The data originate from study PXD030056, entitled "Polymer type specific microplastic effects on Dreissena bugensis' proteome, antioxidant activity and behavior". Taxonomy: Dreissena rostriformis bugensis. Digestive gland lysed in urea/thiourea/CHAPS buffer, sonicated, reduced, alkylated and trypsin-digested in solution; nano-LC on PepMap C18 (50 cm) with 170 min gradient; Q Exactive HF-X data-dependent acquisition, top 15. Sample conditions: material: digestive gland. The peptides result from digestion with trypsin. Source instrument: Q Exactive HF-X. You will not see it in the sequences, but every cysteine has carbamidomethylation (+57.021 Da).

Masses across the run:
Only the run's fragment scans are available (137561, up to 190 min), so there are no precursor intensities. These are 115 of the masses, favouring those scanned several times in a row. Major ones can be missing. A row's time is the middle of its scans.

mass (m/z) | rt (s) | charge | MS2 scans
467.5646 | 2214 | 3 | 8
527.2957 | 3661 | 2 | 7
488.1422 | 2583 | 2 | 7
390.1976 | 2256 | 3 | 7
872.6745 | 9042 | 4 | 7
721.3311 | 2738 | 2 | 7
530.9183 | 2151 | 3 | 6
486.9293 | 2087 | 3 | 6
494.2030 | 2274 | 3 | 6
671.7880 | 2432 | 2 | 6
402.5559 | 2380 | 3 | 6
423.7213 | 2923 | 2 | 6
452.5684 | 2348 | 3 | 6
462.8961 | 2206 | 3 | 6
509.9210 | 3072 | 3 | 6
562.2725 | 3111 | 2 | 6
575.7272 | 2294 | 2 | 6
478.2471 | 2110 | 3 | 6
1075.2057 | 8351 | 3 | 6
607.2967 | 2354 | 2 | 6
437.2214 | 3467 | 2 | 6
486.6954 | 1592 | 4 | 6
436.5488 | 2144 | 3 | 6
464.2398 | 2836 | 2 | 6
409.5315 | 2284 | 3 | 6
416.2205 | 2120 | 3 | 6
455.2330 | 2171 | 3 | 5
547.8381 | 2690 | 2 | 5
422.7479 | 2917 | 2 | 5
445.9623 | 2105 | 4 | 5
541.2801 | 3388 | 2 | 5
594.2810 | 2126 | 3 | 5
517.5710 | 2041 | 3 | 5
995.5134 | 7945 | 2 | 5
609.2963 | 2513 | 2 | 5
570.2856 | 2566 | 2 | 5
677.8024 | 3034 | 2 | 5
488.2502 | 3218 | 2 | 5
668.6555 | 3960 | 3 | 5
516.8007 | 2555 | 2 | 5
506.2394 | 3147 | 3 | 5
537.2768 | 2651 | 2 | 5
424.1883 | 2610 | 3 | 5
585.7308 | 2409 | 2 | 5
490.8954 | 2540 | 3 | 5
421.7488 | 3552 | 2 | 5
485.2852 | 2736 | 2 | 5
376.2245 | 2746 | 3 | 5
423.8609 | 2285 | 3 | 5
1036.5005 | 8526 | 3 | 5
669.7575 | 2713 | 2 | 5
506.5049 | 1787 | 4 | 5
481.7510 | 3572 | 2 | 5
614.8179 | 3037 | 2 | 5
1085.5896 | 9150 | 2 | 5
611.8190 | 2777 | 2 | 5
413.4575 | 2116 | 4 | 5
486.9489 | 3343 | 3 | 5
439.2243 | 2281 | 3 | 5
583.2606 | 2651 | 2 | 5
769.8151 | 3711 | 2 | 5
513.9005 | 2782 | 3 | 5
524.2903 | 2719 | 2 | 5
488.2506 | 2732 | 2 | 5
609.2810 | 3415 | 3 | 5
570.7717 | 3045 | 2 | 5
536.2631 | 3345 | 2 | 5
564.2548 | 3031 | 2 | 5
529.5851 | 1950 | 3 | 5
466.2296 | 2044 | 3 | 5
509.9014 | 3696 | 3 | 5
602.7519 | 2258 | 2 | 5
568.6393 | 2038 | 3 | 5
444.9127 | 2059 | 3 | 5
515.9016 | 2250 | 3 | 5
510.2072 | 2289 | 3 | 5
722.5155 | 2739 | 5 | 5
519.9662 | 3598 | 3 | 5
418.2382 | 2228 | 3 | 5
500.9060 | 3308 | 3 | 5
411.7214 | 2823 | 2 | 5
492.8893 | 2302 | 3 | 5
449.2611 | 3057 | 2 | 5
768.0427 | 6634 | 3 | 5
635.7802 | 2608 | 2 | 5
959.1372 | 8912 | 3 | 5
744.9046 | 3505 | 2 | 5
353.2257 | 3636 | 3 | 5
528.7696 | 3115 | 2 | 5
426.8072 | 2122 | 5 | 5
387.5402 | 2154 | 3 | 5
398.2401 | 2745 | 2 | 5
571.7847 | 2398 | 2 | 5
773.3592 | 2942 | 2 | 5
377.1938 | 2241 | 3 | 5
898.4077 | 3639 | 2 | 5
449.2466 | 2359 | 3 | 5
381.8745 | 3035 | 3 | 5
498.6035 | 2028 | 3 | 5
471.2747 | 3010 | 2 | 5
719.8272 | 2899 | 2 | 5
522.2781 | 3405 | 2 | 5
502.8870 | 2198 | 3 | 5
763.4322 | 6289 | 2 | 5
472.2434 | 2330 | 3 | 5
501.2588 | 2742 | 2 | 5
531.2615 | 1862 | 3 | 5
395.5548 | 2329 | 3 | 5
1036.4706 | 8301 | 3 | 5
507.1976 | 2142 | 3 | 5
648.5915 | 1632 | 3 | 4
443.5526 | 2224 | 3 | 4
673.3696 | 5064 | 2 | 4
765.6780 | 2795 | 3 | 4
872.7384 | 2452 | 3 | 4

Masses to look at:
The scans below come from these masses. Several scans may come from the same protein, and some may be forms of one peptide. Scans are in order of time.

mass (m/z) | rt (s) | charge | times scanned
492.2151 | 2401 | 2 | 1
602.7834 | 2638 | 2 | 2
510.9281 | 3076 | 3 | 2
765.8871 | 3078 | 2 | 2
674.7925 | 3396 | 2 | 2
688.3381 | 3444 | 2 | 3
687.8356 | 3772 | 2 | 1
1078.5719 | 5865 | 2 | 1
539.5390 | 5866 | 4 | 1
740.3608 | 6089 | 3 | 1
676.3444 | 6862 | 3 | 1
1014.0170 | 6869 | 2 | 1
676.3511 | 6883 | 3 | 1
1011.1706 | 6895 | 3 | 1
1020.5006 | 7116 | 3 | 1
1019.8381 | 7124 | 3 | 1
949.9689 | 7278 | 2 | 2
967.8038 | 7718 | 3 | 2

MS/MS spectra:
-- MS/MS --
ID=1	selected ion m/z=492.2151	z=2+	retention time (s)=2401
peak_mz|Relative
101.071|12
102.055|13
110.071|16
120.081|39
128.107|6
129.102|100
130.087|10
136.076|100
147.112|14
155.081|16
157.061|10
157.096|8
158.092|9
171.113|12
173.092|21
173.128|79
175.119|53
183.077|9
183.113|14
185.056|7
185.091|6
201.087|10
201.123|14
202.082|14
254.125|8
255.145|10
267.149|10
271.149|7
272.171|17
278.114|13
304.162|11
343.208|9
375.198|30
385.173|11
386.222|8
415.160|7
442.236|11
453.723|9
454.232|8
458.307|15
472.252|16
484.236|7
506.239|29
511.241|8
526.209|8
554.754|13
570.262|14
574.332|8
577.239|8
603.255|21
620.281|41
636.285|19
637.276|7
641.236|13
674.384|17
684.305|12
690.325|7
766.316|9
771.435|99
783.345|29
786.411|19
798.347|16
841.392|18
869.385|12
Assignment: EAYNMAER
How sure: 98%
Alternatives: none
Source protein: Myosin tail domain-containing protein (DPMN_036197, A0A9D4MAI0, Dreissena polymorpha)
Matched peaks:
m/z 102.055: a1
m/z 136.076: immonium Y
m/z 158.092: y1-NH3
m/z 173.092: a2
m/z 175.119: y1
m/z 183.077: b2-H2O
m/z 201.087: b2
m/z 304.162: y2
m/z 375.198: y3
m/z 506.239: y4
m/z 603.255: y5-NH3
m/z 620.281: y5
m/z 766.316: y6-NH3
m/z 783.345: y6

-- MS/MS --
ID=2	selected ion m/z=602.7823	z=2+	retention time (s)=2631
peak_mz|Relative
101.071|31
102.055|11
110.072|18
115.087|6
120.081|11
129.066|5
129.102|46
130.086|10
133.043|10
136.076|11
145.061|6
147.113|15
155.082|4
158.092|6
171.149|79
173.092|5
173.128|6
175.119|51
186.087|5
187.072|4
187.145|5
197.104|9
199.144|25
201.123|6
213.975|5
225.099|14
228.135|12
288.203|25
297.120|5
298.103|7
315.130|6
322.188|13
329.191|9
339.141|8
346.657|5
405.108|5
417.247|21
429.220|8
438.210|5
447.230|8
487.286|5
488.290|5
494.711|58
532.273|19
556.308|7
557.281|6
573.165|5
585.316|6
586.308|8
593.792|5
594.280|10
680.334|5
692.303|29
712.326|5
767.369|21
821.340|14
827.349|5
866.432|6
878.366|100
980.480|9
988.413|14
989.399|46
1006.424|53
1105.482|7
Assignment: VVQGECDELR
How sure: 99%
Alternatives: none
Source protein: Myosin tail domain-containing protein (DPMN_036197, A0A9D4MAI0, Dreissena polymorpha)
Matched peaks:
m/z 101.071: immonium Q
m/z 102.055: immonium E
m/z 133.043: immonium C(cam)
m/z 158.092: y1-NH3
m/z 171.149: a2
m/z 175.119: y1
m/z 186.087: internal QG
m/z 187.072: internal GE
m/z 199.144: b2
m/z 228.135: internal VQ
m/z 288.203: y2
m/z 297.120: internal QGE-H2O
m/z 315.130: internal QGE
m/z 346.657: y5^2+
m/z 405.108: internal ECD
m/z 417.247: y3
m/z 494.711: y8-H2O^2+
m/z 532.273: y4
m/z 692.303: y5
m/z 821.340: y6
m/z 878.366: y7
m/z 988.413: y8-H2O
m/z 989.399: y8-NH3
m/z 1006.424: y8
m/z 1105.482: y9

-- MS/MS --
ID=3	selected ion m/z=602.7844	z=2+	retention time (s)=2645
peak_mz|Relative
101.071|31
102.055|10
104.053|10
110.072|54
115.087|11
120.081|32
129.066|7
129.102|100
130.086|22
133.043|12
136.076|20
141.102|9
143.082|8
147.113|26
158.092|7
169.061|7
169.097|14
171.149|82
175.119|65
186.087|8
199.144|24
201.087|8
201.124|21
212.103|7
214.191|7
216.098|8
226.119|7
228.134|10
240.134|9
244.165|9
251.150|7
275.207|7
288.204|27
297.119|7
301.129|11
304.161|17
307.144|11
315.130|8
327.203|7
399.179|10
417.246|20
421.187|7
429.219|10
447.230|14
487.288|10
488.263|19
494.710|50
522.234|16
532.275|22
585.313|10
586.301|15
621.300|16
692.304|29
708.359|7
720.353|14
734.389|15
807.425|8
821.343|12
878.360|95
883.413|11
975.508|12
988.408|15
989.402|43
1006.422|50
Same precursor as scan 2 and at about the same time. Shared peaks include that scan's y1, y2, y3, y4, y5, y6, y7 and y8.
Assignment: VVQGECDELR
How sure: 99%
Alternatives: none
Source protein: Myosin tail domain-containing protein (DPMN_036197, A0A9D4MAI0, Dreissena polymorpha)
Matched peaks:
m/z 101.071: immonium Q
m/z 102.055: immonium E
m/z 133.043: immonium C(cam)
m/z 158.092: y1-NH3
m/z 171.149: a2
m/z 175.119: y1
m/z 186.087: internal QG
m/z 199.144: b2
m/z 228.134: internal VQ
m/z 288.204: y2
m/z 297.119: internal QGE-H2O
m/z 315.130: internal QGE
m/z 327.203: b3
m/z 417.246: y3
m/z 494.710: y8-H2O^2+
m/z 532.275: y4
m/z 692.304: y5
m/z 821.343: y6
m/z 878.360: y7
m/z 988.408: y8-H2O
m/z 989.402: y8-NH3
m/z 1006.422: y8

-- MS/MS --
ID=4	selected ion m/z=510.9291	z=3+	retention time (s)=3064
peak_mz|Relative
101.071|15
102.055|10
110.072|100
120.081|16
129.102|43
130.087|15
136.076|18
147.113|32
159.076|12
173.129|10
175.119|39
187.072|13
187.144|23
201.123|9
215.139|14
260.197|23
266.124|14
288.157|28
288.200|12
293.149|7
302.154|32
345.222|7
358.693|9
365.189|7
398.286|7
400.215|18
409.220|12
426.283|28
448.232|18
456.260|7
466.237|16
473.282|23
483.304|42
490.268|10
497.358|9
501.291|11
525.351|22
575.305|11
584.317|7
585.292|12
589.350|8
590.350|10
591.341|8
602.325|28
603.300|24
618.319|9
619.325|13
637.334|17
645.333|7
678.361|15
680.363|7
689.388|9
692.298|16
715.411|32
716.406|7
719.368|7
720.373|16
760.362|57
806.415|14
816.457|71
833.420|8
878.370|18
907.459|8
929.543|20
Relative to scan 3, this peptide measures about 326.21 Da heavier. Recurring here: scan 3's y1, y2, y5 and y7. Moved by the same mass: that scan's b2 to 525.351 (b5 here).
Assignment: RVAVVQGECDELR
How sure: 90%
Alternatives: none
Source protein: Myosin tail domain-containing protein (DPMN_036197, A0A9D4MAI0, Dreissena polymorpha)
Matched peaks:
m/z 101.071: immonium Q
m/z 102.055: immonium E
m/z 120.081: b2-NH3^2+
m/z 175.119: y1
m/z 288.200: y2
m/z 398.286: a4
m/z 426.283: b4
m/z 497.358: a5
m/z 525.351: b5
m/z 692.298: y5
m/z 878.370: y7
Apparently also in the isolation window: HQVTHITLEQGIR (3+), giving b2 266.124, y3 345.222, y4 473.282, y5 602.325, b5 603.300, y6 715.411, y7 816.457, y8 929.543

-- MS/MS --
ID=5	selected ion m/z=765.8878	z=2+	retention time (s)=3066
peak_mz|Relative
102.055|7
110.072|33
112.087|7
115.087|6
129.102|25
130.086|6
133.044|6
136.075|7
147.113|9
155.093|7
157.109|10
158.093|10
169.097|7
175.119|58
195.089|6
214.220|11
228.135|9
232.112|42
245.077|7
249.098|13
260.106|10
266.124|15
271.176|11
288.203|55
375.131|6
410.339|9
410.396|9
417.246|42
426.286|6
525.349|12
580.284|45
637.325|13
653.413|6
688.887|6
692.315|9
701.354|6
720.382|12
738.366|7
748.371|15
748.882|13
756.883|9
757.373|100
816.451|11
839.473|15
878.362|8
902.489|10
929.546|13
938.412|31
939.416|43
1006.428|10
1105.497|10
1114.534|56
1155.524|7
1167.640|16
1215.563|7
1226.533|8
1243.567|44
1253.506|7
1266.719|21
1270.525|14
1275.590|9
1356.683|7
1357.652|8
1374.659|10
Same neutral mass as scan 4, in a different charge state and at about the same time. Shared peaks include scan 4's b4, b5, y1, y2, y5 and y7.
Assignment: RVAVVQGECDELR
How sure: 99%
Alternatives: none
Source protein: Myosin tail domain-containing protein (DPMN_036197, A0A9D4MAI0, Dreissena polymorpha)
Matched peaks:
m/z 102.055: immonium E
m/z 112.087: immonium R-NH3
m/z 133.044: immonium C(cam)
m/z 157.109: y1-H2O
m/z 158.093: y1-NH3
m/z 175.119: y1
m/z 228.135: internal VQ
m/z 245.077: internal DE
m/z 271.176: y2-NH3
m/z 288.203: y2
m/z 417.246: y3
m/z 426.286: b4
m/z 525.349: b5
m/z 653.413: b6
m/z 692.315: y5
m/z 756.883: precursor-H2O^2+
m/z 757.373: precursor-NH3^2+
m/z 839.473: b8
m/z 878.362: y7
m/z 1006.428: y8
m/z 1105.497: y9
m/z 1114.534: b10
m/z 1226.533: b11-NH3
m/z 1243.567: b11
m/z 1275.590: y11
m/z 1356.683: b12
m/z 1357.652: y12-NH3
m/z 1374.659: y12

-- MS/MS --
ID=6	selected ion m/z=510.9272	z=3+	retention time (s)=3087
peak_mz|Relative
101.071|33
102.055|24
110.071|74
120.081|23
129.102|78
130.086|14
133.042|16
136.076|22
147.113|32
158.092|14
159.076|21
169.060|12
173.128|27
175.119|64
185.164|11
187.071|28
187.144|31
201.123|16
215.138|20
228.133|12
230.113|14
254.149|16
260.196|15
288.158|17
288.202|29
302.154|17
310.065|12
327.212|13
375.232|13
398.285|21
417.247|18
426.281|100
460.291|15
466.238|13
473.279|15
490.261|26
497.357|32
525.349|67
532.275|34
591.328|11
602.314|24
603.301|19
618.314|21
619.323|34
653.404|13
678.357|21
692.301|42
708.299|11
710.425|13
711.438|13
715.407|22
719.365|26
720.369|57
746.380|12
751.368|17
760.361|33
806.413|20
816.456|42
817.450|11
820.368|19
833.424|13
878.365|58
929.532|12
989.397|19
The same neutral mass as scan 5, at another charge and at about the same time. Shared peaks include scan 5's b4, b5, b6, y1, y2, y3, y5 and y7.
Assignment: RVAVVQGECDELR
How sure: 99%
Alternatives: none
Source protein: Myosin tail domain-containing protein (DPMN_036197, A0A9D4MAI0, Dreissena polymorpha)
Matched peaks:
m/z 101.071: immonium Q
m/z 102.055: immonium E
m/z 120.081: b2-NH3^2+
m/z 133.042: immonium C(cam)
m/z 158.092: y1-NH3
m/z 175.119: y1
m/z 288.202: y2
m/z 327.212: b3
m/z 398.285: a4
m/z 417.247: y3
m/z 426.281: b4
m/z 497.357: a5
m/z 525.349: b5
m/z 532.275: y4
m/z 653.404: b6
m/z 692.301: y5
m/z 710.425: b7
m/z 878.365: y7
m/z 989.397: y8-NH3
Apparently also in the isolation window: HQVTHITLEQGIR (3+), giving b4 466.238, y4 473.279, b5 603.301, y6 715.407, y7 816.456

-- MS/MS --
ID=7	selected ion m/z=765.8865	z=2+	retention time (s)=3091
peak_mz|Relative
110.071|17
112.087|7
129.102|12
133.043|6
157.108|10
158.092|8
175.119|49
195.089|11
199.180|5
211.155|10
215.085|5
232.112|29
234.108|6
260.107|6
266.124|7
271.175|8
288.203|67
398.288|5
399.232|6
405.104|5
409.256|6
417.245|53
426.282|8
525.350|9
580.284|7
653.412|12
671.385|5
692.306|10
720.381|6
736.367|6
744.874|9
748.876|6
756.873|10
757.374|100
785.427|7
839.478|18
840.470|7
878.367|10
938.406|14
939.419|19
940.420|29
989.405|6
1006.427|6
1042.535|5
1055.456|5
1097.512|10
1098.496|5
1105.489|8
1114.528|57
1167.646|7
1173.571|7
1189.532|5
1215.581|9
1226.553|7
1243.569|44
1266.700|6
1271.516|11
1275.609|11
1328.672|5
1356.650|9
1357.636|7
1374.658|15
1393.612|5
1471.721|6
The same neutral mass as scan 6, in a different charge state and at about the same time. The peaks in common include that scan's b4, b5, b6, y1, y2, y3, y5 and y7.
Assignment: RVAVVQGECDELR
How sure: 99%
Alternatives: none
Source protein: Myosin tail domain-containing protein (DPMN_036197, A0A9D4MAI0, Dreissena polymorpha)
Matched peaks:
m/z 112.087: immonium R-NH3
m/z 133.043: immonium C(cam)
m/z 157.108: y1-H2O
m/z 158.092: y1-NH3
m/z 175.119: y1
m/z 271.175: y2-NH3
m/z 288.203: y2
m/z 398.288: a4
m/z 399.232: y3-H2O
m/z 405.104: internal ECD
m/z 409.256: b4-NH3
m/z 417.245: y3
m/z 426.282: b4
m/z 525.350: b5
m/z 653.412: b6
m/z 692.306: y5
m/z 756.873: precursor-H2O^2+
m/z 757.374: precursor-NH3^2+
m/z 839.478: b8
m/z 878.367: y7
m/z 989.405: y8-NH3
m/z 1006.427: y8
m/z 1097.512: b10-NH3
m/z 1105.489: y9
m/z 1114.528: b10
m/z 1215.581: a11
m/z 1226.553: b11-NH3
m/z 1243.569: b11
m/z 1275.609: y11
m/z 1356.650: b12
m/z 1357.636: y12-NH3
m/z 1374.658: y12

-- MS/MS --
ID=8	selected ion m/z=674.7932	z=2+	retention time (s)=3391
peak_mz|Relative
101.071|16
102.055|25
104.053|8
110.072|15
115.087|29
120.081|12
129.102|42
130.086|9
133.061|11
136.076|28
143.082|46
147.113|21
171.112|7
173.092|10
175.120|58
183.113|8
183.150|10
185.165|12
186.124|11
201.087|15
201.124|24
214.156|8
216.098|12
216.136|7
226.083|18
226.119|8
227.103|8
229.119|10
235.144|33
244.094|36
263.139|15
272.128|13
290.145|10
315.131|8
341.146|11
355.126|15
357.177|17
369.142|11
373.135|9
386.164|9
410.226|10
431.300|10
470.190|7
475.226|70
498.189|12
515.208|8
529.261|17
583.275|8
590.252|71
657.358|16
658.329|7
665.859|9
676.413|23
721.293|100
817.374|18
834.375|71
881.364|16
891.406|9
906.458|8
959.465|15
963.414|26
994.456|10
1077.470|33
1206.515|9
Assignment: AAENELMDANDR
How sure: 99%
Alternatives: none
Source protein: Myosin tail domain-containing protein (DPMN_036197, A0A9D4MAI0, Dreissena polymorpha)
Matched peaks:
m/z 102.055: immonium E
m/z 104.053: immonium M
m/z 115.087: a2
m/z 143.082: b2
m/z 173.092: internal AE-CO
m/z 175.120: y1
m/z 201.087: internal AE
m/z 216.098: internal EN-CO
m/z 226.083: internal EN-H2O
m/z 244.094: internal EN
m/z 272.128: b3
m/z 290.145: y2
m/z 315.131: internal AEN
m/z 355.126: internal ENE-H2O
m/z 357.177: internal NEL
m/z 369.142: b4-NH3
m/z 373.135: internal ENE
m/z 386.164: b4
m/z 475.226: y4
m/z 498.189: b5-NH3
m/z 515.208: b5
m/z 590.252: y5
m/z 721.293: y6
m/z 834.375: y7
m/z 963.414: y8
m/z 1077.470: y9
m/z 1206.515: y10

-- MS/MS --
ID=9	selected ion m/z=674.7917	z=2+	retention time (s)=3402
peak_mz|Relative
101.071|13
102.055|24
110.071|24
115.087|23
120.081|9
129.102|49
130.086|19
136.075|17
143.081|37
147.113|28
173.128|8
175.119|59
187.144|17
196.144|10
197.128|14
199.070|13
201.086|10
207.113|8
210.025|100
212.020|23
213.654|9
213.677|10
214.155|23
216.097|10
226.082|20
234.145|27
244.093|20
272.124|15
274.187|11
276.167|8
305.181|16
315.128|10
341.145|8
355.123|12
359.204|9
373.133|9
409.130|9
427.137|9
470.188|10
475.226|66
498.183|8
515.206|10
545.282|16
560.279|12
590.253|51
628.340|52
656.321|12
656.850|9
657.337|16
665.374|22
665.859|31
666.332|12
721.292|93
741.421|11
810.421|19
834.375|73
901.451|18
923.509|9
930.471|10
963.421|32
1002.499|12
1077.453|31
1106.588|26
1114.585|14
Same precursor as scan 8 and at about the same time. Shared peaks include scan 8's b5, y1, y4, y5, y6, y7, y8 and y9.
Assignment: AAENELMDANDR
How sure: 99%
Alternatives: none
Source protein: Myosin tail domain-containing protein (DPMN_036197, A0A9D4MAI0, Dreissena polymorpha)
Matched peaks:
m/z 102.055: immonium E
m/z 115.087: a2
m/z 143.081: b2
m/z 175.119: y1
m/z 272.124: b3
m/z 315.128: internal AEN
m/z 355.123: internal ENE-H2O
m/z 373.133: internal ENE
m/z 475.226: y4
m/z 498.183: b5-NH3
m/z 515.206: b5
m/z 590.253: y5
m/z 721.292: y6
m/z 834.375: y7
m/z 963.421: y8
m/z 1077.453: y9

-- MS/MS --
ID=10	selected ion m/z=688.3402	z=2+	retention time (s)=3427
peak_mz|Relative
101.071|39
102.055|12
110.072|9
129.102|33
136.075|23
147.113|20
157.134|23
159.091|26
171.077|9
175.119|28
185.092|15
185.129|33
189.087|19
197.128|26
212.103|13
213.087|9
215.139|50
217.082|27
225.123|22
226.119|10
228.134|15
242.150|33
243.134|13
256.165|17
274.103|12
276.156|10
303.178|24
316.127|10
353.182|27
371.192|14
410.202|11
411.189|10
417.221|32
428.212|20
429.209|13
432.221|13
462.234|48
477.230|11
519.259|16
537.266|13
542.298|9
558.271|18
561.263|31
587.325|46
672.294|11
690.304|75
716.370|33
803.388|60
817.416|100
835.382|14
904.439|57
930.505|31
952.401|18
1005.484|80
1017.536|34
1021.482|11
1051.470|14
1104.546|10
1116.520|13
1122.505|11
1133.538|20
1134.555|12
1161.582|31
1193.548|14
Assignment: ELQTTIEEEQR
How sure: 99%
Alternatives: none
Source protein: Myosin tail domain-containing protein (DPMN_036197, A0A9D4MAI0, Dreissena polymorpha)
Matched peaks:
m/z 101.071: immonium Q
m/z 102.055: a1
m/z 175.119: y1
m/z 215.139: a2
m/z 225.123: b2-H2O
m/z 243.134: b2
m/z 303.178: y2
m/z 353.182: b3-H2O
m/z 371.192: b3
m/z 432.221: y3
m/z 558.271: y9-H2O^2+
m/z 561.263: y4
m/z 672.294: y5-H2O
m/z 690.304: y5
m/z 803.388: y6
m/z 904.439: y7
m/z 1005.484: y8
m/z 1116.520: y9-NH3
m/z 1133.538: y9

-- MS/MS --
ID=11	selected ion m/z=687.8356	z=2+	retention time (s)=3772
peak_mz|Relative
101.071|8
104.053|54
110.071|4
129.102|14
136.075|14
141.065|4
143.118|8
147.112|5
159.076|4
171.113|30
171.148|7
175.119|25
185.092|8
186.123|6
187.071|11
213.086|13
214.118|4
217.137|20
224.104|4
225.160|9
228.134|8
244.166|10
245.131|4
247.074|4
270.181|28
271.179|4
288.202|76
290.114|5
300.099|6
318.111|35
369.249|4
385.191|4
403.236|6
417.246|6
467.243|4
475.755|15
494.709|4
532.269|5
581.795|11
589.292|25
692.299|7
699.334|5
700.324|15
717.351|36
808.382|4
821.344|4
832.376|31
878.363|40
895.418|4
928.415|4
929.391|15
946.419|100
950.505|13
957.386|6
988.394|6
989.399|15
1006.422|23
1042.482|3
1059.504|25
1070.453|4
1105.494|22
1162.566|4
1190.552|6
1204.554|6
Compared with scan 7, the neutral mass is about 156.10 Da lighter. Recurring here: that scan's y1, y2, y3, y5, y7, y8 and y9. Moved by the same mass: scan 7's b4 to 270.181 (b3 here), b5 to 369.249 (b4 here).
Assignment: VAVVQGECDELR
How sure: 99%
Alternatives: none
Source protein: Myosin tail domain-containing protein (DPMN_036197, A0A9D4MAI0, Dreissena polymorpha)
Matched peaks:
m/z 101.071: immonium Q
m/z 143.118: a2
m/z 171.113: b2
m/z 175.119: y1
m/z 270.181: b3
m/z 271.179: y2-NH3
m/z 288.202: y2
m/z 369.249: b4
m/z 417.246: y3
m/z 494.709: y8-H2O^2+
m/z 532.269: y4
m/z 692.299: y5
m/z 821.344: y6
m/z 878.363: y7
m/z 989.399: y8-NH3
m/z 1006.422: y8
m/z 1070.453: b10-NH3
m/z 1105.494: y9
m/z 1204.554: y10

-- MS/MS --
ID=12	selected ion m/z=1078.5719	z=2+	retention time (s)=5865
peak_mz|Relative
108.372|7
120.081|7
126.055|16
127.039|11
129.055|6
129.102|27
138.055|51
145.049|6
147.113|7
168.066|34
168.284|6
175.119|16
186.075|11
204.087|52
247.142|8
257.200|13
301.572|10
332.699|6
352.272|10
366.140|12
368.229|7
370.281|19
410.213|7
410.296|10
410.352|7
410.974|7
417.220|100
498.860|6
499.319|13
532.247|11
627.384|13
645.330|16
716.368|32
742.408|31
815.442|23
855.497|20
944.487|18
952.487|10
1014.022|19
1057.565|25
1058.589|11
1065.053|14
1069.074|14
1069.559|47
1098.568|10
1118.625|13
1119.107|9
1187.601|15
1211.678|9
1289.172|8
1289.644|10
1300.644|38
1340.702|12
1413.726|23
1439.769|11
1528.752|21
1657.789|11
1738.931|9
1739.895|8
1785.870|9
Assignment: KKLEQDINELEVALDGANR picked at isotope +1
How sure: 99%
Alternatives: none
Source protein: Myosin tail domain-containing protein (DPMN_036197, A0A9D4MAI0, Dreissena polymorpha)
Matched peaks:
m/z 175.119: y1
m/z 257.200: b2
m/z 352.272: b3-H2O
m/z 370.281: b3
m/z 417.220: y4
m/z 499.319: b4
m/z 532.247: y5
m/z 627.384: b5
m/z 645.330: y6
m/z 716.368: y7
m/z 742.408: b6
m/z 815.442: y8
m/z 855.497: b7
m/z 944.487: y9
m/z 1014.022: y18^2+
m/z 1057.565: y10
m/z 1069.074: precursor-H2O^2+
m/z 1069.559: precursor-NH3^2+
m/z 1098.568: b9
m/z 1211.678: b10
m/z 1300.644: y12
m/z 1340.702: b11
m/z 1413.726: y13
m/z 1439.769: b12
m/z 1528.752: y14
m/z 1738.931: b15
m/z 1785.870: y16

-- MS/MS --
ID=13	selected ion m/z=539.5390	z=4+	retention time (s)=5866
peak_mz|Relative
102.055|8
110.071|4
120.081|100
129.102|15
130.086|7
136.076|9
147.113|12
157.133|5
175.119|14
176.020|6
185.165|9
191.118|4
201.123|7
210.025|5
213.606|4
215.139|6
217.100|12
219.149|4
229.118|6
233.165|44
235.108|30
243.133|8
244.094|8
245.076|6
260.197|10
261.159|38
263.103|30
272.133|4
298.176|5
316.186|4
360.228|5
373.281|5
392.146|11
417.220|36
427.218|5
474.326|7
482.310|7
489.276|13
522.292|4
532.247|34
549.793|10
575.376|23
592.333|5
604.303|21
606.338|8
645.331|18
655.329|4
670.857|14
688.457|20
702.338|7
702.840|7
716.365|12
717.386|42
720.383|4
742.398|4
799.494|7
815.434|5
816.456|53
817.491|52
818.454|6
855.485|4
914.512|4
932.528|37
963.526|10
Assignment: KKLEQDINELEVALDGANR
How sure: 99%
Alternatives: none
Source protein: Myosin tail domain-containing protein (DPMN_036197, A0A9D4MAI0, Dreissena polymorpha)
Matched peaks:
m/z 102.055: immonium E
m/z 129.102: b2^2+
m/z 175.119: y1
m/z 272.133: y2-NH3
m/z 417.220: y4
m/z 532.247: y5
m/z 549.793: b9^2+
m/z 606.338: b10^2+
m/z 645.331: y6
m/z 670.857: b11^2+
m/z 716.365: y7
m/z 720.383: b12^2+
m/z 742.398: b6
m/z 815.434: y8
m/z 855.485: b7

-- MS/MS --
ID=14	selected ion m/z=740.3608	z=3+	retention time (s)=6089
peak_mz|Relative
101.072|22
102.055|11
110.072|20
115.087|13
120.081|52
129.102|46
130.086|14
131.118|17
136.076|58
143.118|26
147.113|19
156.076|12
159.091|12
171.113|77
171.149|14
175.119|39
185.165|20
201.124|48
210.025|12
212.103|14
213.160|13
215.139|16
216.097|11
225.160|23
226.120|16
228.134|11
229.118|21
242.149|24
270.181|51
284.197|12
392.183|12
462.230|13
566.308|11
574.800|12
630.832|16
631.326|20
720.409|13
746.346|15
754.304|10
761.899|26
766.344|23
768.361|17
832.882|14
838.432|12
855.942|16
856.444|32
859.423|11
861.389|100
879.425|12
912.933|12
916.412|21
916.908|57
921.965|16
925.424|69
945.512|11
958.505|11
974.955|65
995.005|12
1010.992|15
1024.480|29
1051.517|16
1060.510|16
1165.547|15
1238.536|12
Assignment: VAVVQGECDELRSALESAER picked at isotope +1
How sure: 99%
Alternatives: none
Source protein: Myosin tail domain-containing protein (DPMN_036197, A0A9D4MAI0, Dreissena polymorpha)
Matched peaks:
m/z 101.072: immonium Q
m/z 102.055: immonium E
m/z 143.118: a2
m/z 171.113: b2
m/z 175.119: y1
m/z 228.134: internal VQ
m/z 270.181: b3
m/z 462.230: y4
m/z 566.308: y10^2+
m/z 630.832: y11^2+
m/z 768.361: y13^2+
m/z 832.882: y14^2+
m/z 861.389: y15^2+
m/z 916.412: y16-H2O^2+
m/z 916.908: y16-NH3^2+
m/z 925.424: y16^2+
m/z 974.955: y17^2+
m/z 1024.480: y18^2+

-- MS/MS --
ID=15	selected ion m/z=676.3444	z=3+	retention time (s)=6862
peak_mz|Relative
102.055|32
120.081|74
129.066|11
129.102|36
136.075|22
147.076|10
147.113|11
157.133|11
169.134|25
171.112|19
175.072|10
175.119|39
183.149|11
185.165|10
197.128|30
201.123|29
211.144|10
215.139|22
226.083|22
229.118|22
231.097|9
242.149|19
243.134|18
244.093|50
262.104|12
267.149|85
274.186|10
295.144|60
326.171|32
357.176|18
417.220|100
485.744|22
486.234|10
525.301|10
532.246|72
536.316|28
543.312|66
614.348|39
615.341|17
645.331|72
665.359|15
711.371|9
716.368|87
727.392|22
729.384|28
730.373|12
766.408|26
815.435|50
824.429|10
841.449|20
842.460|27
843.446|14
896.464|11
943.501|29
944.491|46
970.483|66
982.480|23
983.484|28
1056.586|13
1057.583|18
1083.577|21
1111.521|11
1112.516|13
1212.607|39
Against scan 13, the neutral mass is about 128.12 Da lighter. The peaks in common include that scan's y1, y4, y5, y6, y7 and y8. Shifted by that mass, divided by the ion's charge: scan 13's b9^2+ to 485.744 (b8^2+ here).
Assignment: KLEQDINELEVALDGANR
How sure: 90%
Alternatives: none
Source protein: Myosin tail domain-containing protein (DPMN_036197, A0A9D4MAI0, Dreissena polymorpha)
Matched peaks:
m/z 102.055: immonium E
m/z 175.119: y1
m/z 244.093: internal DGA
m/z 357.176: internal QDI
m/z 417.220: y4
m/z 485.744: b8^2+
m/z 532.246: y5
m/z 645.331: y6
m/z 716.368: y7
m/z 727.392: b6
m/z 815.435: y8
m/z 841.449: b7
m/z 944.491: y9
m/z 970.483: b8
m/z 1083.577: b9
m/z 1212.607: b10
Apparently also in the isolation window: FFLTLDAPPTTK (2+), giving y1 147.113, b2 295.144, y5 543.312, y6 614.348, y8 842.460, y10 1056.586

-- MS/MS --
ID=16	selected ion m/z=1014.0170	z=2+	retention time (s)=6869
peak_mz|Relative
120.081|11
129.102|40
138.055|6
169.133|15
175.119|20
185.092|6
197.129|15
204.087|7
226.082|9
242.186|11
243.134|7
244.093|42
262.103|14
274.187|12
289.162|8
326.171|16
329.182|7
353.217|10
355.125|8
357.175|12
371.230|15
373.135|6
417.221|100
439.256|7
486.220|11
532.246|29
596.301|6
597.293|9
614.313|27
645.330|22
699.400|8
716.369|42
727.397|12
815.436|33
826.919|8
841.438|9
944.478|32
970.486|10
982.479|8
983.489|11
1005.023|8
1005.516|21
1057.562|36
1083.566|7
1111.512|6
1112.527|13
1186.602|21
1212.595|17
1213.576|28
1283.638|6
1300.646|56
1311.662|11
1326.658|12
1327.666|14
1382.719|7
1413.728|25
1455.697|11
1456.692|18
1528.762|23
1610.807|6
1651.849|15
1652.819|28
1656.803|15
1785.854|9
Same neutral mass as scan 15, at another charge and at about the same time. Recurring here: that scan's b10, y1, y4, y5, y6, y7, y8 and y9.
Assignment: KLEQDINELEVALDGANR
How sure: 90%
Alternatives: none
Source protein: Myosin tail domain-containing protein (DPMN_036197, A0A9D4MAI0, Dreissena polymorpha)
Matched peaks:
m/z 175.119: y1
m/z 242.186: b2
m/z 243.134: internal LE
m/z 244.093: internal QD
m/z 289.162: y2
m/z 353.217: b3-H2O
m/z 355.125: internal EQD-H2O
m/z 357.175: internal QDI
m/z 371.230: b3
m/z 373.135: internal EQD
m/z 417.221: y4
m/z 486.220: internal LEQD
m/z 532.246: y5
m/z 596.301: b5-H2O
m/z 597.293: b5-NH3
m/z 614.313: b5
m/z 645.330: y6
m/z 699.400: a6
m/z 716.369: y7
m/z 727.397: b6
m/z 815.436: y8
m/z 841.438: b7
m/z 944.478: y9
m/z 970.486: b8
m/z 1005.023: precursor-H2O^2+
m/z 1005.516: precursor-NH3^2+
m/z 1057.562: y10
m/z 1083.566: b9
m/z 1186.602: y11
m/z 1212.595: b10
m/z 1300.646: y12
m/z 1311.662: b11
m/z 1382.719: b12
m/z 1413.728: y13
m/z 1528.762: y14
m/z 1610.807: b14
m/z 1656.803: y15
m/z 1785.854: y16

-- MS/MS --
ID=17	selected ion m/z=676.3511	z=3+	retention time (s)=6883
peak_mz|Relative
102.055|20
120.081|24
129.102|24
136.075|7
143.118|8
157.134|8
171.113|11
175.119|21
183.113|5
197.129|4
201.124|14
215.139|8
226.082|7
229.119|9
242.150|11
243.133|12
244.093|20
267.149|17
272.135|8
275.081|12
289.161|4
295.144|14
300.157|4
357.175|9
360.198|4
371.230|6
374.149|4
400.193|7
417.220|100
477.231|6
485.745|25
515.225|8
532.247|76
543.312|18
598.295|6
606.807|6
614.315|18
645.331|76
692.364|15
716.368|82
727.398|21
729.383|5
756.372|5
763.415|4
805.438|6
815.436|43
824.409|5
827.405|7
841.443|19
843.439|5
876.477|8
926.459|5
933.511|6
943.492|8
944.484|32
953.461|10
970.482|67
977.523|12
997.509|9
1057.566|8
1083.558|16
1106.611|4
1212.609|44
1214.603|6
Same neutral mass as scan 16, in a different charge state and at about the same time. Shared peaks include scan 16's y2, y4, y5, y6, y7, y8, y9 and y10.
Assignment: KLEQDINELEVALDGANR
How sure: 99%
Alternatives: none
Source protein: Myosin tail domain-containing protein (DPMN_036197, A0A9D4MAI0, Dreissena polymorpha)
Matched peaks:
m/z 102.055: immonium E
m/z 143.118: internal VA-CO
m/z 171.113: internal VA
m/z 175.119: y1
m/z 201.124: internal DI-CO
m/z 215.139: internal LE-CO
m/z 229.119: internal DI
m/z 243.133: internal LE
m/z 244.093: internal QD
m/z 272.135: y2-NH3
m/z 289.161: y2
m/z 300.157: internal EVA
m/z 357.175: internal QDI
m/z 360.198: y3
m/z 371.230: b3
m/z 400.193: y4-NH3
m/z 417.220: y4
m/z 477.231: b8-NH3^2+
m/z 485.745: b8^2+
m/z 515.225: y5-NH3
m/z 532.247: y5
m/z 598.295: b10-NH3^2+
m/z 606.807: b10^2+
m/z 614.315: b5
m/z 645.331: y6
m/z 716.368: y7
m/z 727.398: b6
m/z 756.372: y14-NH3^2+
m/z 815.436: y8
m/z 824.409: b7-NH3
m/z 841.443: b7
m/z 944.484: y9
m/z 953.461: b8-NH3
m/z 970.482: b8
m/z 1057.566: y10
m/z 1083.558: b9
m/z 1212.609: b10

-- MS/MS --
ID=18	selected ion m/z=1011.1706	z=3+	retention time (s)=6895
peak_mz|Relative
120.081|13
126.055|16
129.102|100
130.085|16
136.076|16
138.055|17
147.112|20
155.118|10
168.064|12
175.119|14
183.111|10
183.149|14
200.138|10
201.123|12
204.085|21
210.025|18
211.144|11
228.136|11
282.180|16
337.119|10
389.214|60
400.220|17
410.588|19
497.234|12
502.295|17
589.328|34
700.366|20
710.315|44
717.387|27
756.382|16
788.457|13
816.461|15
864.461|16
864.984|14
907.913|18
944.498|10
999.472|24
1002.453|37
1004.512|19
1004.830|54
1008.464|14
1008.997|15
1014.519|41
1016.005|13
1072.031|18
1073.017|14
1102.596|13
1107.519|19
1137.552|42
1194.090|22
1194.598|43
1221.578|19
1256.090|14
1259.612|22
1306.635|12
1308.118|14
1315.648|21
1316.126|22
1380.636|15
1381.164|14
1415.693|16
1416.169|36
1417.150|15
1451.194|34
Assignment: KAAENELMDANDRLNELSAQVQSLGGQK picked at isotope +2
How sure: 99%
Alternatives: none
Source protein: Myosin tail domain-containing protein (DPMN_036197, A0A9D4MAI0, Dreissena polymorpha)
Matched peaks:
m/z 129.102: y1-H2O
m/z 130.085: y1-NH3
m/z 147.112: y1
m/z 183.111: b2-NH3
m/z 200.138: b2
m/z 201.123: internal LS
m/z 389.214: y4
m/z 400.220: b4
m/z 497.234: b5-NH3
m/z 502.295: y5
m/z 589.328: y6
m/z 700.366: y7-NH3
m/z 717.387: y7
m/z 756.382: b7
m/z 816.461: y8
m/z 864.461: y16^2+
m/z 907.913: b16^2+
m/z 944.498: y9
m/z 999.472: b18-NH3^2+
m/z 1002.453: b9
m/z 1004.512: precursor-H2O^3+
m/z 1004.830: precursor-NH3^3+
m/z 1014.519: y19^2+
m/z 1072.031: y20^2+
m/z 1102.596: y11
m/z 1107.519: b20^2+
m/z 1137.552: y21^2+
m/z 1194.090: y22^2+
m/z 1194.598: y22^2+ iso1
m/z 1256.090: b23-NH3^2+
m/z 1306.635: y24-H2O^2+
m/z 1315.648: y24^2+
m/z 1415.693: y26^2+
m/z 1451.194: y27^2+

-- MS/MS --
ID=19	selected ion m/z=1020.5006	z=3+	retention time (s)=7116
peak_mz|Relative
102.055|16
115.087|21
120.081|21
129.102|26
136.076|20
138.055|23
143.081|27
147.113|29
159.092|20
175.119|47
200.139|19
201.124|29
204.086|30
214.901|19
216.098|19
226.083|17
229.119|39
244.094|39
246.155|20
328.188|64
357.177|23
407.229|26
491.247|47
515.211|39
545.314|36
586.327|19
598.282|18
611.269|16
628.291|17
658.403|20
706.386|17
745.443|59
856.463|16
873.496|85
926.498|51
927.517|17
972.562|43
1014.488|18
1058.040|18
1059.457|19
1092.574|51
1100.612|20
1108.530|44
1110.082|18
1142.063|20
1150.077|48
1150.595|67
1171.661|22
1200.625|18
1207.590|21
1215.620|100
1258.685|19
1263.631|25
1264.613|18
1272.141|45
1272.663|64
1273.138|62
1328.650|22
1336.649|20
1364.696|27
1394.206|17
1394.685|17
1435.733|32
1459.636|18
Assignment: AAENELMDANDRLNELSAQVQSLGGQKR picked at isotope +2
How sure: 95%
Alternatives: none
Source protein: Myosin tail domain-containing protein (DPMN_036197, A0A9D4MAI0, Dreissena polymorpha)
Matched peaks:
m/z 102.055: immonium E
m/z 115.087: a2
m/z 143.081: b2
m/z 175.119: y1
m/z 201.124: internal LS
m/z 216.098: internal QS
m/z 226.083: internal EN-H2O
m/z 244.094: internal EN
m/z 357.177: internal NEL
m/z 515.211: b5
m/z 545.314: y5
m/z 586.327: y11^2+
m/z 611.269: b6-NH3
m/z 628.291: b6
m/z 658.403: y6
m/z 745.443: y7
m/z 856.463: y8-NH3
m/z 873.496: y8
m/z 972.562: y9
m/z 1059.457: b10
m/z 1092.574: y20^2+
m/z 1100.612: y10
m/z 1150.077: y21^2+
m/z 1171.661: y11
m/z 1215.620: y22^2+
m/z 1258.685: y12
m/z 1263.631: y23-NH3^2+
m/z 1272.141: y23^2+
m/z 1336.649: y24^2+

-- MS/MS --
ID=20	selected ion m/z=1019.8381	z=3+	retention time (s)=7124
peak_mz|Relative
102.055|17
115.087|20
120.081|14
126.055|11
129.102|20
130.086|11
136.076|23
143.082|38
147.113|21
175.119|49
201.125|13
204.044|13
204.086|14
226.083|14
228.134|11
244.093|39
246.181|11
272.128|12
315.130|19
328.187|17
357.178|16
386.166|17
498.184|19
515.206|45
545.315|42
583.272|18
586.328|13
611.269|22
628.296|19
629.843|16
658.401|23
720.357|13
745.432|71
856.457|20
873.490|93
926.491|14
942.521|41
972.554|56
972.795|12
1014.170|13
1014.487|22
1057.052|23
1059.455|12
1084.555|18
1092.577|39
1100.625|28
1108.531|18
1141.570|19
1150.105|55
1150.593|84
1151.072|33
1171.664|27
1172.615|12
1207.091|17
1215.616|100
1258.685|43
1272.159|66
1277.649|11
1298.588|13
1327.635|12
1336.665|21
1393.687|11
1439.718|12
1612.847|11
Compared with scan 8, this peptide measures about 1708.92 Da heavier. The peaks in common include that scan's b2, b3, b4, b5 and y1.
Assignment: AAENELMDANDRLNELSAQVQSLGGQKR
How sure: 99%
Alternatives: none
Source protein: Myosin tail domain-containing protein (DPMN_036197, A0A9D4MAI0, Dreissena polymorpha)
Matched peaks:
m/z 102.055: immonium E
m/z 115.087: a2
m/z 143.082: b2
m/z 175.119: y1
m/z 201.125: internal LS
m/z 226.083: internal EN-H2O
m/z 228.134: internal LN
m/z 244.093: internal EN
m/z 272.128: b3
m/z 315.130: internal AEN
m/z 357.178: internal NEL
m/z 386.166: b4
m/z 498.184: b5-NH3
m/z 515.206: b5
m/z 545.315: y5
m/z 586.328: y11^2+
m/z 611.269: b6-NH3
m/z 628.296: b6
m/z 629.843: y12^2+
m/z 658.401: y6
m/z 745.432: y7
m/z 856.457: y8-NH3
m/z 873.490: y8
m/z 942.521: y17^2+
m/z 972.554: y9
m/z 1014.170: precursor-NH3^3+
m/z 1057.052: y19^2+
m/z 1059.455: b10
m/z 1092.577: y20^2+
m/z 1100.625: y10
m/z 1141.570: y21-NH3^2+
m/z 1150.105: y21^2+
m/z 1171.664: y11
m/z 1207.091: y22-NH3^2+
m/z 1215.616: y22^2+
m/z 1258.685: y12
m/z 1272.159: y23^2+
m/z 1336.665: y24^2+
m/z 1393.687: y25^2+

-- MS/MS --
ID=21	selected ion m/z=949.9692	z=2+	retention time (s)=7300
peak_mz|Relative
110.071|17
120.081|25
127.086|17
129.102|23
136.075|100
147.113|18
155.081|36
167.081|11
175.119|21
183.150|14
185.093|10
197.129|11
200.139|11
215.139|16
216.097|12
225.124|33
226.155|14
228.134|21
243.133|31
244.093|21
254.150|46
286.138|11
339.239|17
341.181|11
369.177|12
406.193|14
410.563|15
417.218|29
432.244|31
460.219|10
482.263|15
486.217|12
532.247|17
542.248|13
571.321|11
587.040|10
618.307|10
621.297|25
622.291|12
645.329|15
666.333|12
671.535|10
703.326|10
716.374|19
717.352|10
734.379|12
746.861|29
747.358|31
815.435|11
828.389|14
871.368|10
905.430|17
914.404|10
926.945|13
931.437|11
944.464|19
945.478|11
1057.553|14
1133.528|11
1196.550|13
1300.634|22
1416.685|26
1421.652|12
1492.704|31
Relative to scan 15, the neutral mass is about 128.09 Da lighter. Recurring here: that scan's y1, y4, y5, y6, y7 and y8.
Assignment: LEQDINELEVALDGANR
How sure: 90%
Alternatives: none
Source protein: Myosin tail domain-containing protein (DPMN_036197, A0A9D4MAI0, Dreissena polymorpha)
Matched peaks:
m/z 175.119: y1
m/z 215.139: a2
m/z 225.124: b2-H2O
m/z 243.133: b2
m/z 244.093: internal DGA
m/z 286.138: internal LDG
m/z 417.218: y4
m/z 486.217: b4
m/z 532.247: y5
m/z 645.329: y6
m/z 716.374: y7
m/z 815.435: y8
m/z 944.464: y9
m/z 1057.553: y10
m/z 1300.634: y12

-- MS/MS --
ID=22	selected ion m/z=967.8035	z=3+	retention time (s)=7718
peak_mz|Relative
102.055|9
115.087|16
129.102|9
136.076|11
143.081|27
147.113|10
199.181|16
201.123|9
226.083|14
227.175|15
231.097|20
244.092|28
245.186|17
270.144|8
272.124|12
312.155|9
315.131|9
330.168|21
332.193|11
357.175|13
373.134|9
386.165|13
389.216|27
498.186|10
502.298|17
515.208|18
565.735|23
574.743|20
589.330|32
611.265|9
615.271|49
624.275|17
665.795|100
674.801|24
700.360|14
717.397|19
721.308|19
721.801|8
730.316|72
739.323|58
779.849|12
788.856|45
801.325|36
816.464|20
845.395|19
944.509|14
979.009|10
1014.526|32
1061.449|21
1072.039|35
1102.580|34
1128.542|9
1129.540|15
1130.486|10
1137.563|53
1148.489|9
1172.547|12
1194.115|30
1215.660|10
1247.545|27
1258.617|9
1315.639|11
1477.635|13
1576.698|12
Against scan 20, this peptide measures about 156.10 Da lighter. Shared peaks include that scan's b2, b3, b4 and b5. Shifted by that mass: that scan's y5 to 389.216 (y4 here), y6 to 502.298 (y5 here), y7 to 589.330 (y6 here), y8 to 717.397 (y7 here), y9 to 816.464 (y8 here).
Assignment: AAENELMDANDRLNELSAQVQSLGGQK
How sure: 99%
Alternatives: none
Source protein: Myosin tail domain-containing protein (DPMN_036197, A0A9D4MAI0, Dreissena polymorpha)
Matched peaks:
m/z 102.055: immonium E
m/z 115.087: a2
m/z 129.102: y1-H2O
m/z 143.081: b2
m/z 147.113: y1
m/z 201.123: internal LS
m/z 226.083: internal EN-H2O
m/z 244.092: internal EN
m/z 272.124: b3
m/z 312.155: internal ELS-H2O
m/z 315.131: internal AEN
m/z 330.168: internal ELS
m/z 332.193: y3
m/z 357.175: internal NEL
m/z 373.134: internal ENE
m/z 386.165: b4
m/z 389.216: y4
m/z 498.186: b5-NH3
m/z 502.298: y5
m/z 515.208: b5
m/z 589.330: y6
m/z 611.265: b6-NH3
m/z 665.795: b12^2+
m/z 700.360: y7-NH3
m/z 717.397: y7
m/z 816.464: y8
m/z 944.509: y9
m/z 979.009: y18^2+
m/z 1014.526: y19^2+
m/z 1072.039: y20^2+
m/z 1102.580: y11
m/z 1128.542: y21-H2O^2+
m/z 1137.563: y21^2+
m/z 1194.115: y22^2+
m/z 1215.660: y12
m/z 1258.617: y23^2+
m/z 1315.639: y24^2+

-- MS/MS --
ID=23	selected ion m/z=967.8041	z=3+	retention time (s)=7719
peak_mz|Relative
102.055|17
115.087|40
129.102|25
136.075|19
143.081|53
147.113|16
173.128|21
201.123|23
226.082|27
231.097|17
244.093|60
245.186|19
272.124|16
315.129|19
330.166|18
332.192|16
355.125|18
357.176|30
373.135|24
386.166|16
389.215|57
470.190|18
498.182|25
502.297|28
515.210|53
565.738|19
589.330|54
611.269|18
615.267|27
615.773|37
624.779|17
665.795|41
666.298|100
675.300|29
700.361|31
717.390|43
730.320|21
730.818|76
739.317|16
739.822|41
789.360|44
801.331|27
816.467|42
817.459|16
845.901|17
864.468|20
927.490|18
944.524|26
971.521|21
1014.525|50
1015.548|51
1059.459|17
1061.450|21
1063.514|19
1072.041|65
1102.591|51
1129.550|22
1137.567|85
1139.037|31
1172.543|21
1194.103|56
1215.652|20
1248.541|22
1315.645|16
The same precursor as scan 22 and at about the same time. Recurring here: scan 22's y8, y9, y11, y19^2+, y20^2+, y21^2+, y22^2+ and y24^2+.
Assignment: AAENELMDANDRLNELSAQVQSLGGQK
How sure: 99%
Alternatives: none
Source protein: Myosin tail domain-containing protein (DPMN_036197, A0A9D4MAI0, Dreissena polymorpha)
Matched peaks:
m/z 102.055: immonium E
m/z 115.087: a2
m/z 129.102: y1-H2O
m/z 143.081: b2
m/z 147.113: y1
m/z 173.128: internal LS-CO
m/z 201.123: internal LS
m/z 226.082: internal EN-H2O
m/z 244.093: internal EN
m/z 272.124: b3
m/z 315.129: internal AEN
m/z 330.166: internal ELS
m/z 332.192: y3
m/z 355.125: internal ENE-H2O
m/z 357.176: internal NEL
m/z 373.135: internal ENE
m/z 386.166: b4
m/z 389.215: y4
m/z 498.182: b5-NH3
m/z 502.297: y5
m/z 515.210: b5
m/z 589.330: y6
m/z 611.269: b6-NH3
m/z 665.795: b12^2+
m/z 700.361: y7-NH3
m/z 717.390: y7
m/z 816.467: y8
m/z 864.468: y16^2+
m/z 927.490: y9-NH3
m/z 944.524: y9
m/z 1014.525: y19^2+
m/z 1015.548: y10
m/z 1063.514: y20-NH3^2+
m/z 1072.041: y20^2+
m/z 1102.591: y11
m/z 1137.567: y21^2+
m/z 1194.103: y22^2+
m/z 1315.645: y24^2+

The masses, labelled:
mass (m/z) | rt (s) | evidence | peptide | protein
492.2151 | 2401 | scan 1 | EAYNMAER | Myosin tail domain-containing protein (A0A9D4MAI0)
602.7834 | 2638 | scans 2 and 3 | VVQGECDELR | Myosin tail domain-containing protein (A0A9D4MAI0)
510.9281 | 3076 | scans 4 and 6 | RVAVVQGECDELR | Myosin tail domain-containing protein (A0A9D4MAI0)
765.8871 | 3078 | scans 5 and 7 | RVAVVQGECDELR | Myosin tail domain-containing protein (A0A9D4MAI0)
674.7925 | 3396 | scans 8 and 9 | AAENELMDANDR | Myosin tail domain-containing protein (A0A9D4MAI0)
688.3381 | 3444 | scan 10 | ELQTTIEEEQR | Myosin tail domain-containing protein (A0A9D4MAI0)
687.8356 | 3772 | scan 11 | VAVVQGECDELR | Myosin tail domain-containing protein (A0A9D4MAI0)
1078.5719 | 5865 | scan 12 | KKLEQDINELEVALDGANR picked at isotope +1 | Myosin tail domain-containing protein (A0A9D4MAI0)
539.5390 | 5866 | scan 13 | KKLEQDINELEVALDGANR | Myosin tail domain-containing protein (A0A9D4MAI0)
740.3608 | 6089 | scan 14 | VAVVQGECDELRSALESAER picked at isotope +1 | Myosin tail domain-containing protein (A0A9D4MAI0)
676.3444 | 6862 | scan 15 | KLEQDINELEVALDGANR | Myosin tail domain-containing protein (A0A9D4MAI0)
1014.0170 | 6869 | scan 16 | KLEQDINELEVALDGANR | Myosin tail domain-containing protein (A0A9D4MAI0)
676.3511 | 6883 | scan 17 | KLEQDINELEVALDGANR | Myosin tail domain-containing protein (A0A9D4MAI0)
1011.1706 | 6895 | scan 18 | KAAENELMDANDRLNELSAQVQSLGGQK picked at isotope +2 | Myosin tail domain-containing protein (A0A9D4MAI0)
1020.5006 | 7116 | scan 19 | AAENELMDANDRLNELSAQVQSLGGQKR picked at isotope +2 | Myosin tail domain-containing protein (A0A9D4MAI0)
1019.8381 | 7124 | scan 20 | AAENELMDANDRLNELSAQVQSLGGQKR | Myosin tail domain-containing protein (A0A9D4MAI0)
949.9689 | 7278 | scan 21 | LEQDINELEVALDGANR | Myosin tail domain-containing protein (A0A9D4MAI0)
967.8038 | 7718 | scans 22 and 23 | AAENELMDANDRLNELSAQVQSLGGQK | Myosin tail domain-containing protein (A0A9D4MAI0)

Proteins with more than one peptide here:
- Scans 1, 2, 3, 4, 5, 6, 7, 8, 9, 10, 11, 12, 13, 14, 15, 16, 17, 18, 19, 20, 21, 22 and 23: 13 peptides of Myosin tail domain-containing protein (DPMN_036197, A0A9D4MAI0, Dreissena polymorpha). These scans cover residues 820-838, 856-866, 873-901 and 904-932 of its 1180 residues.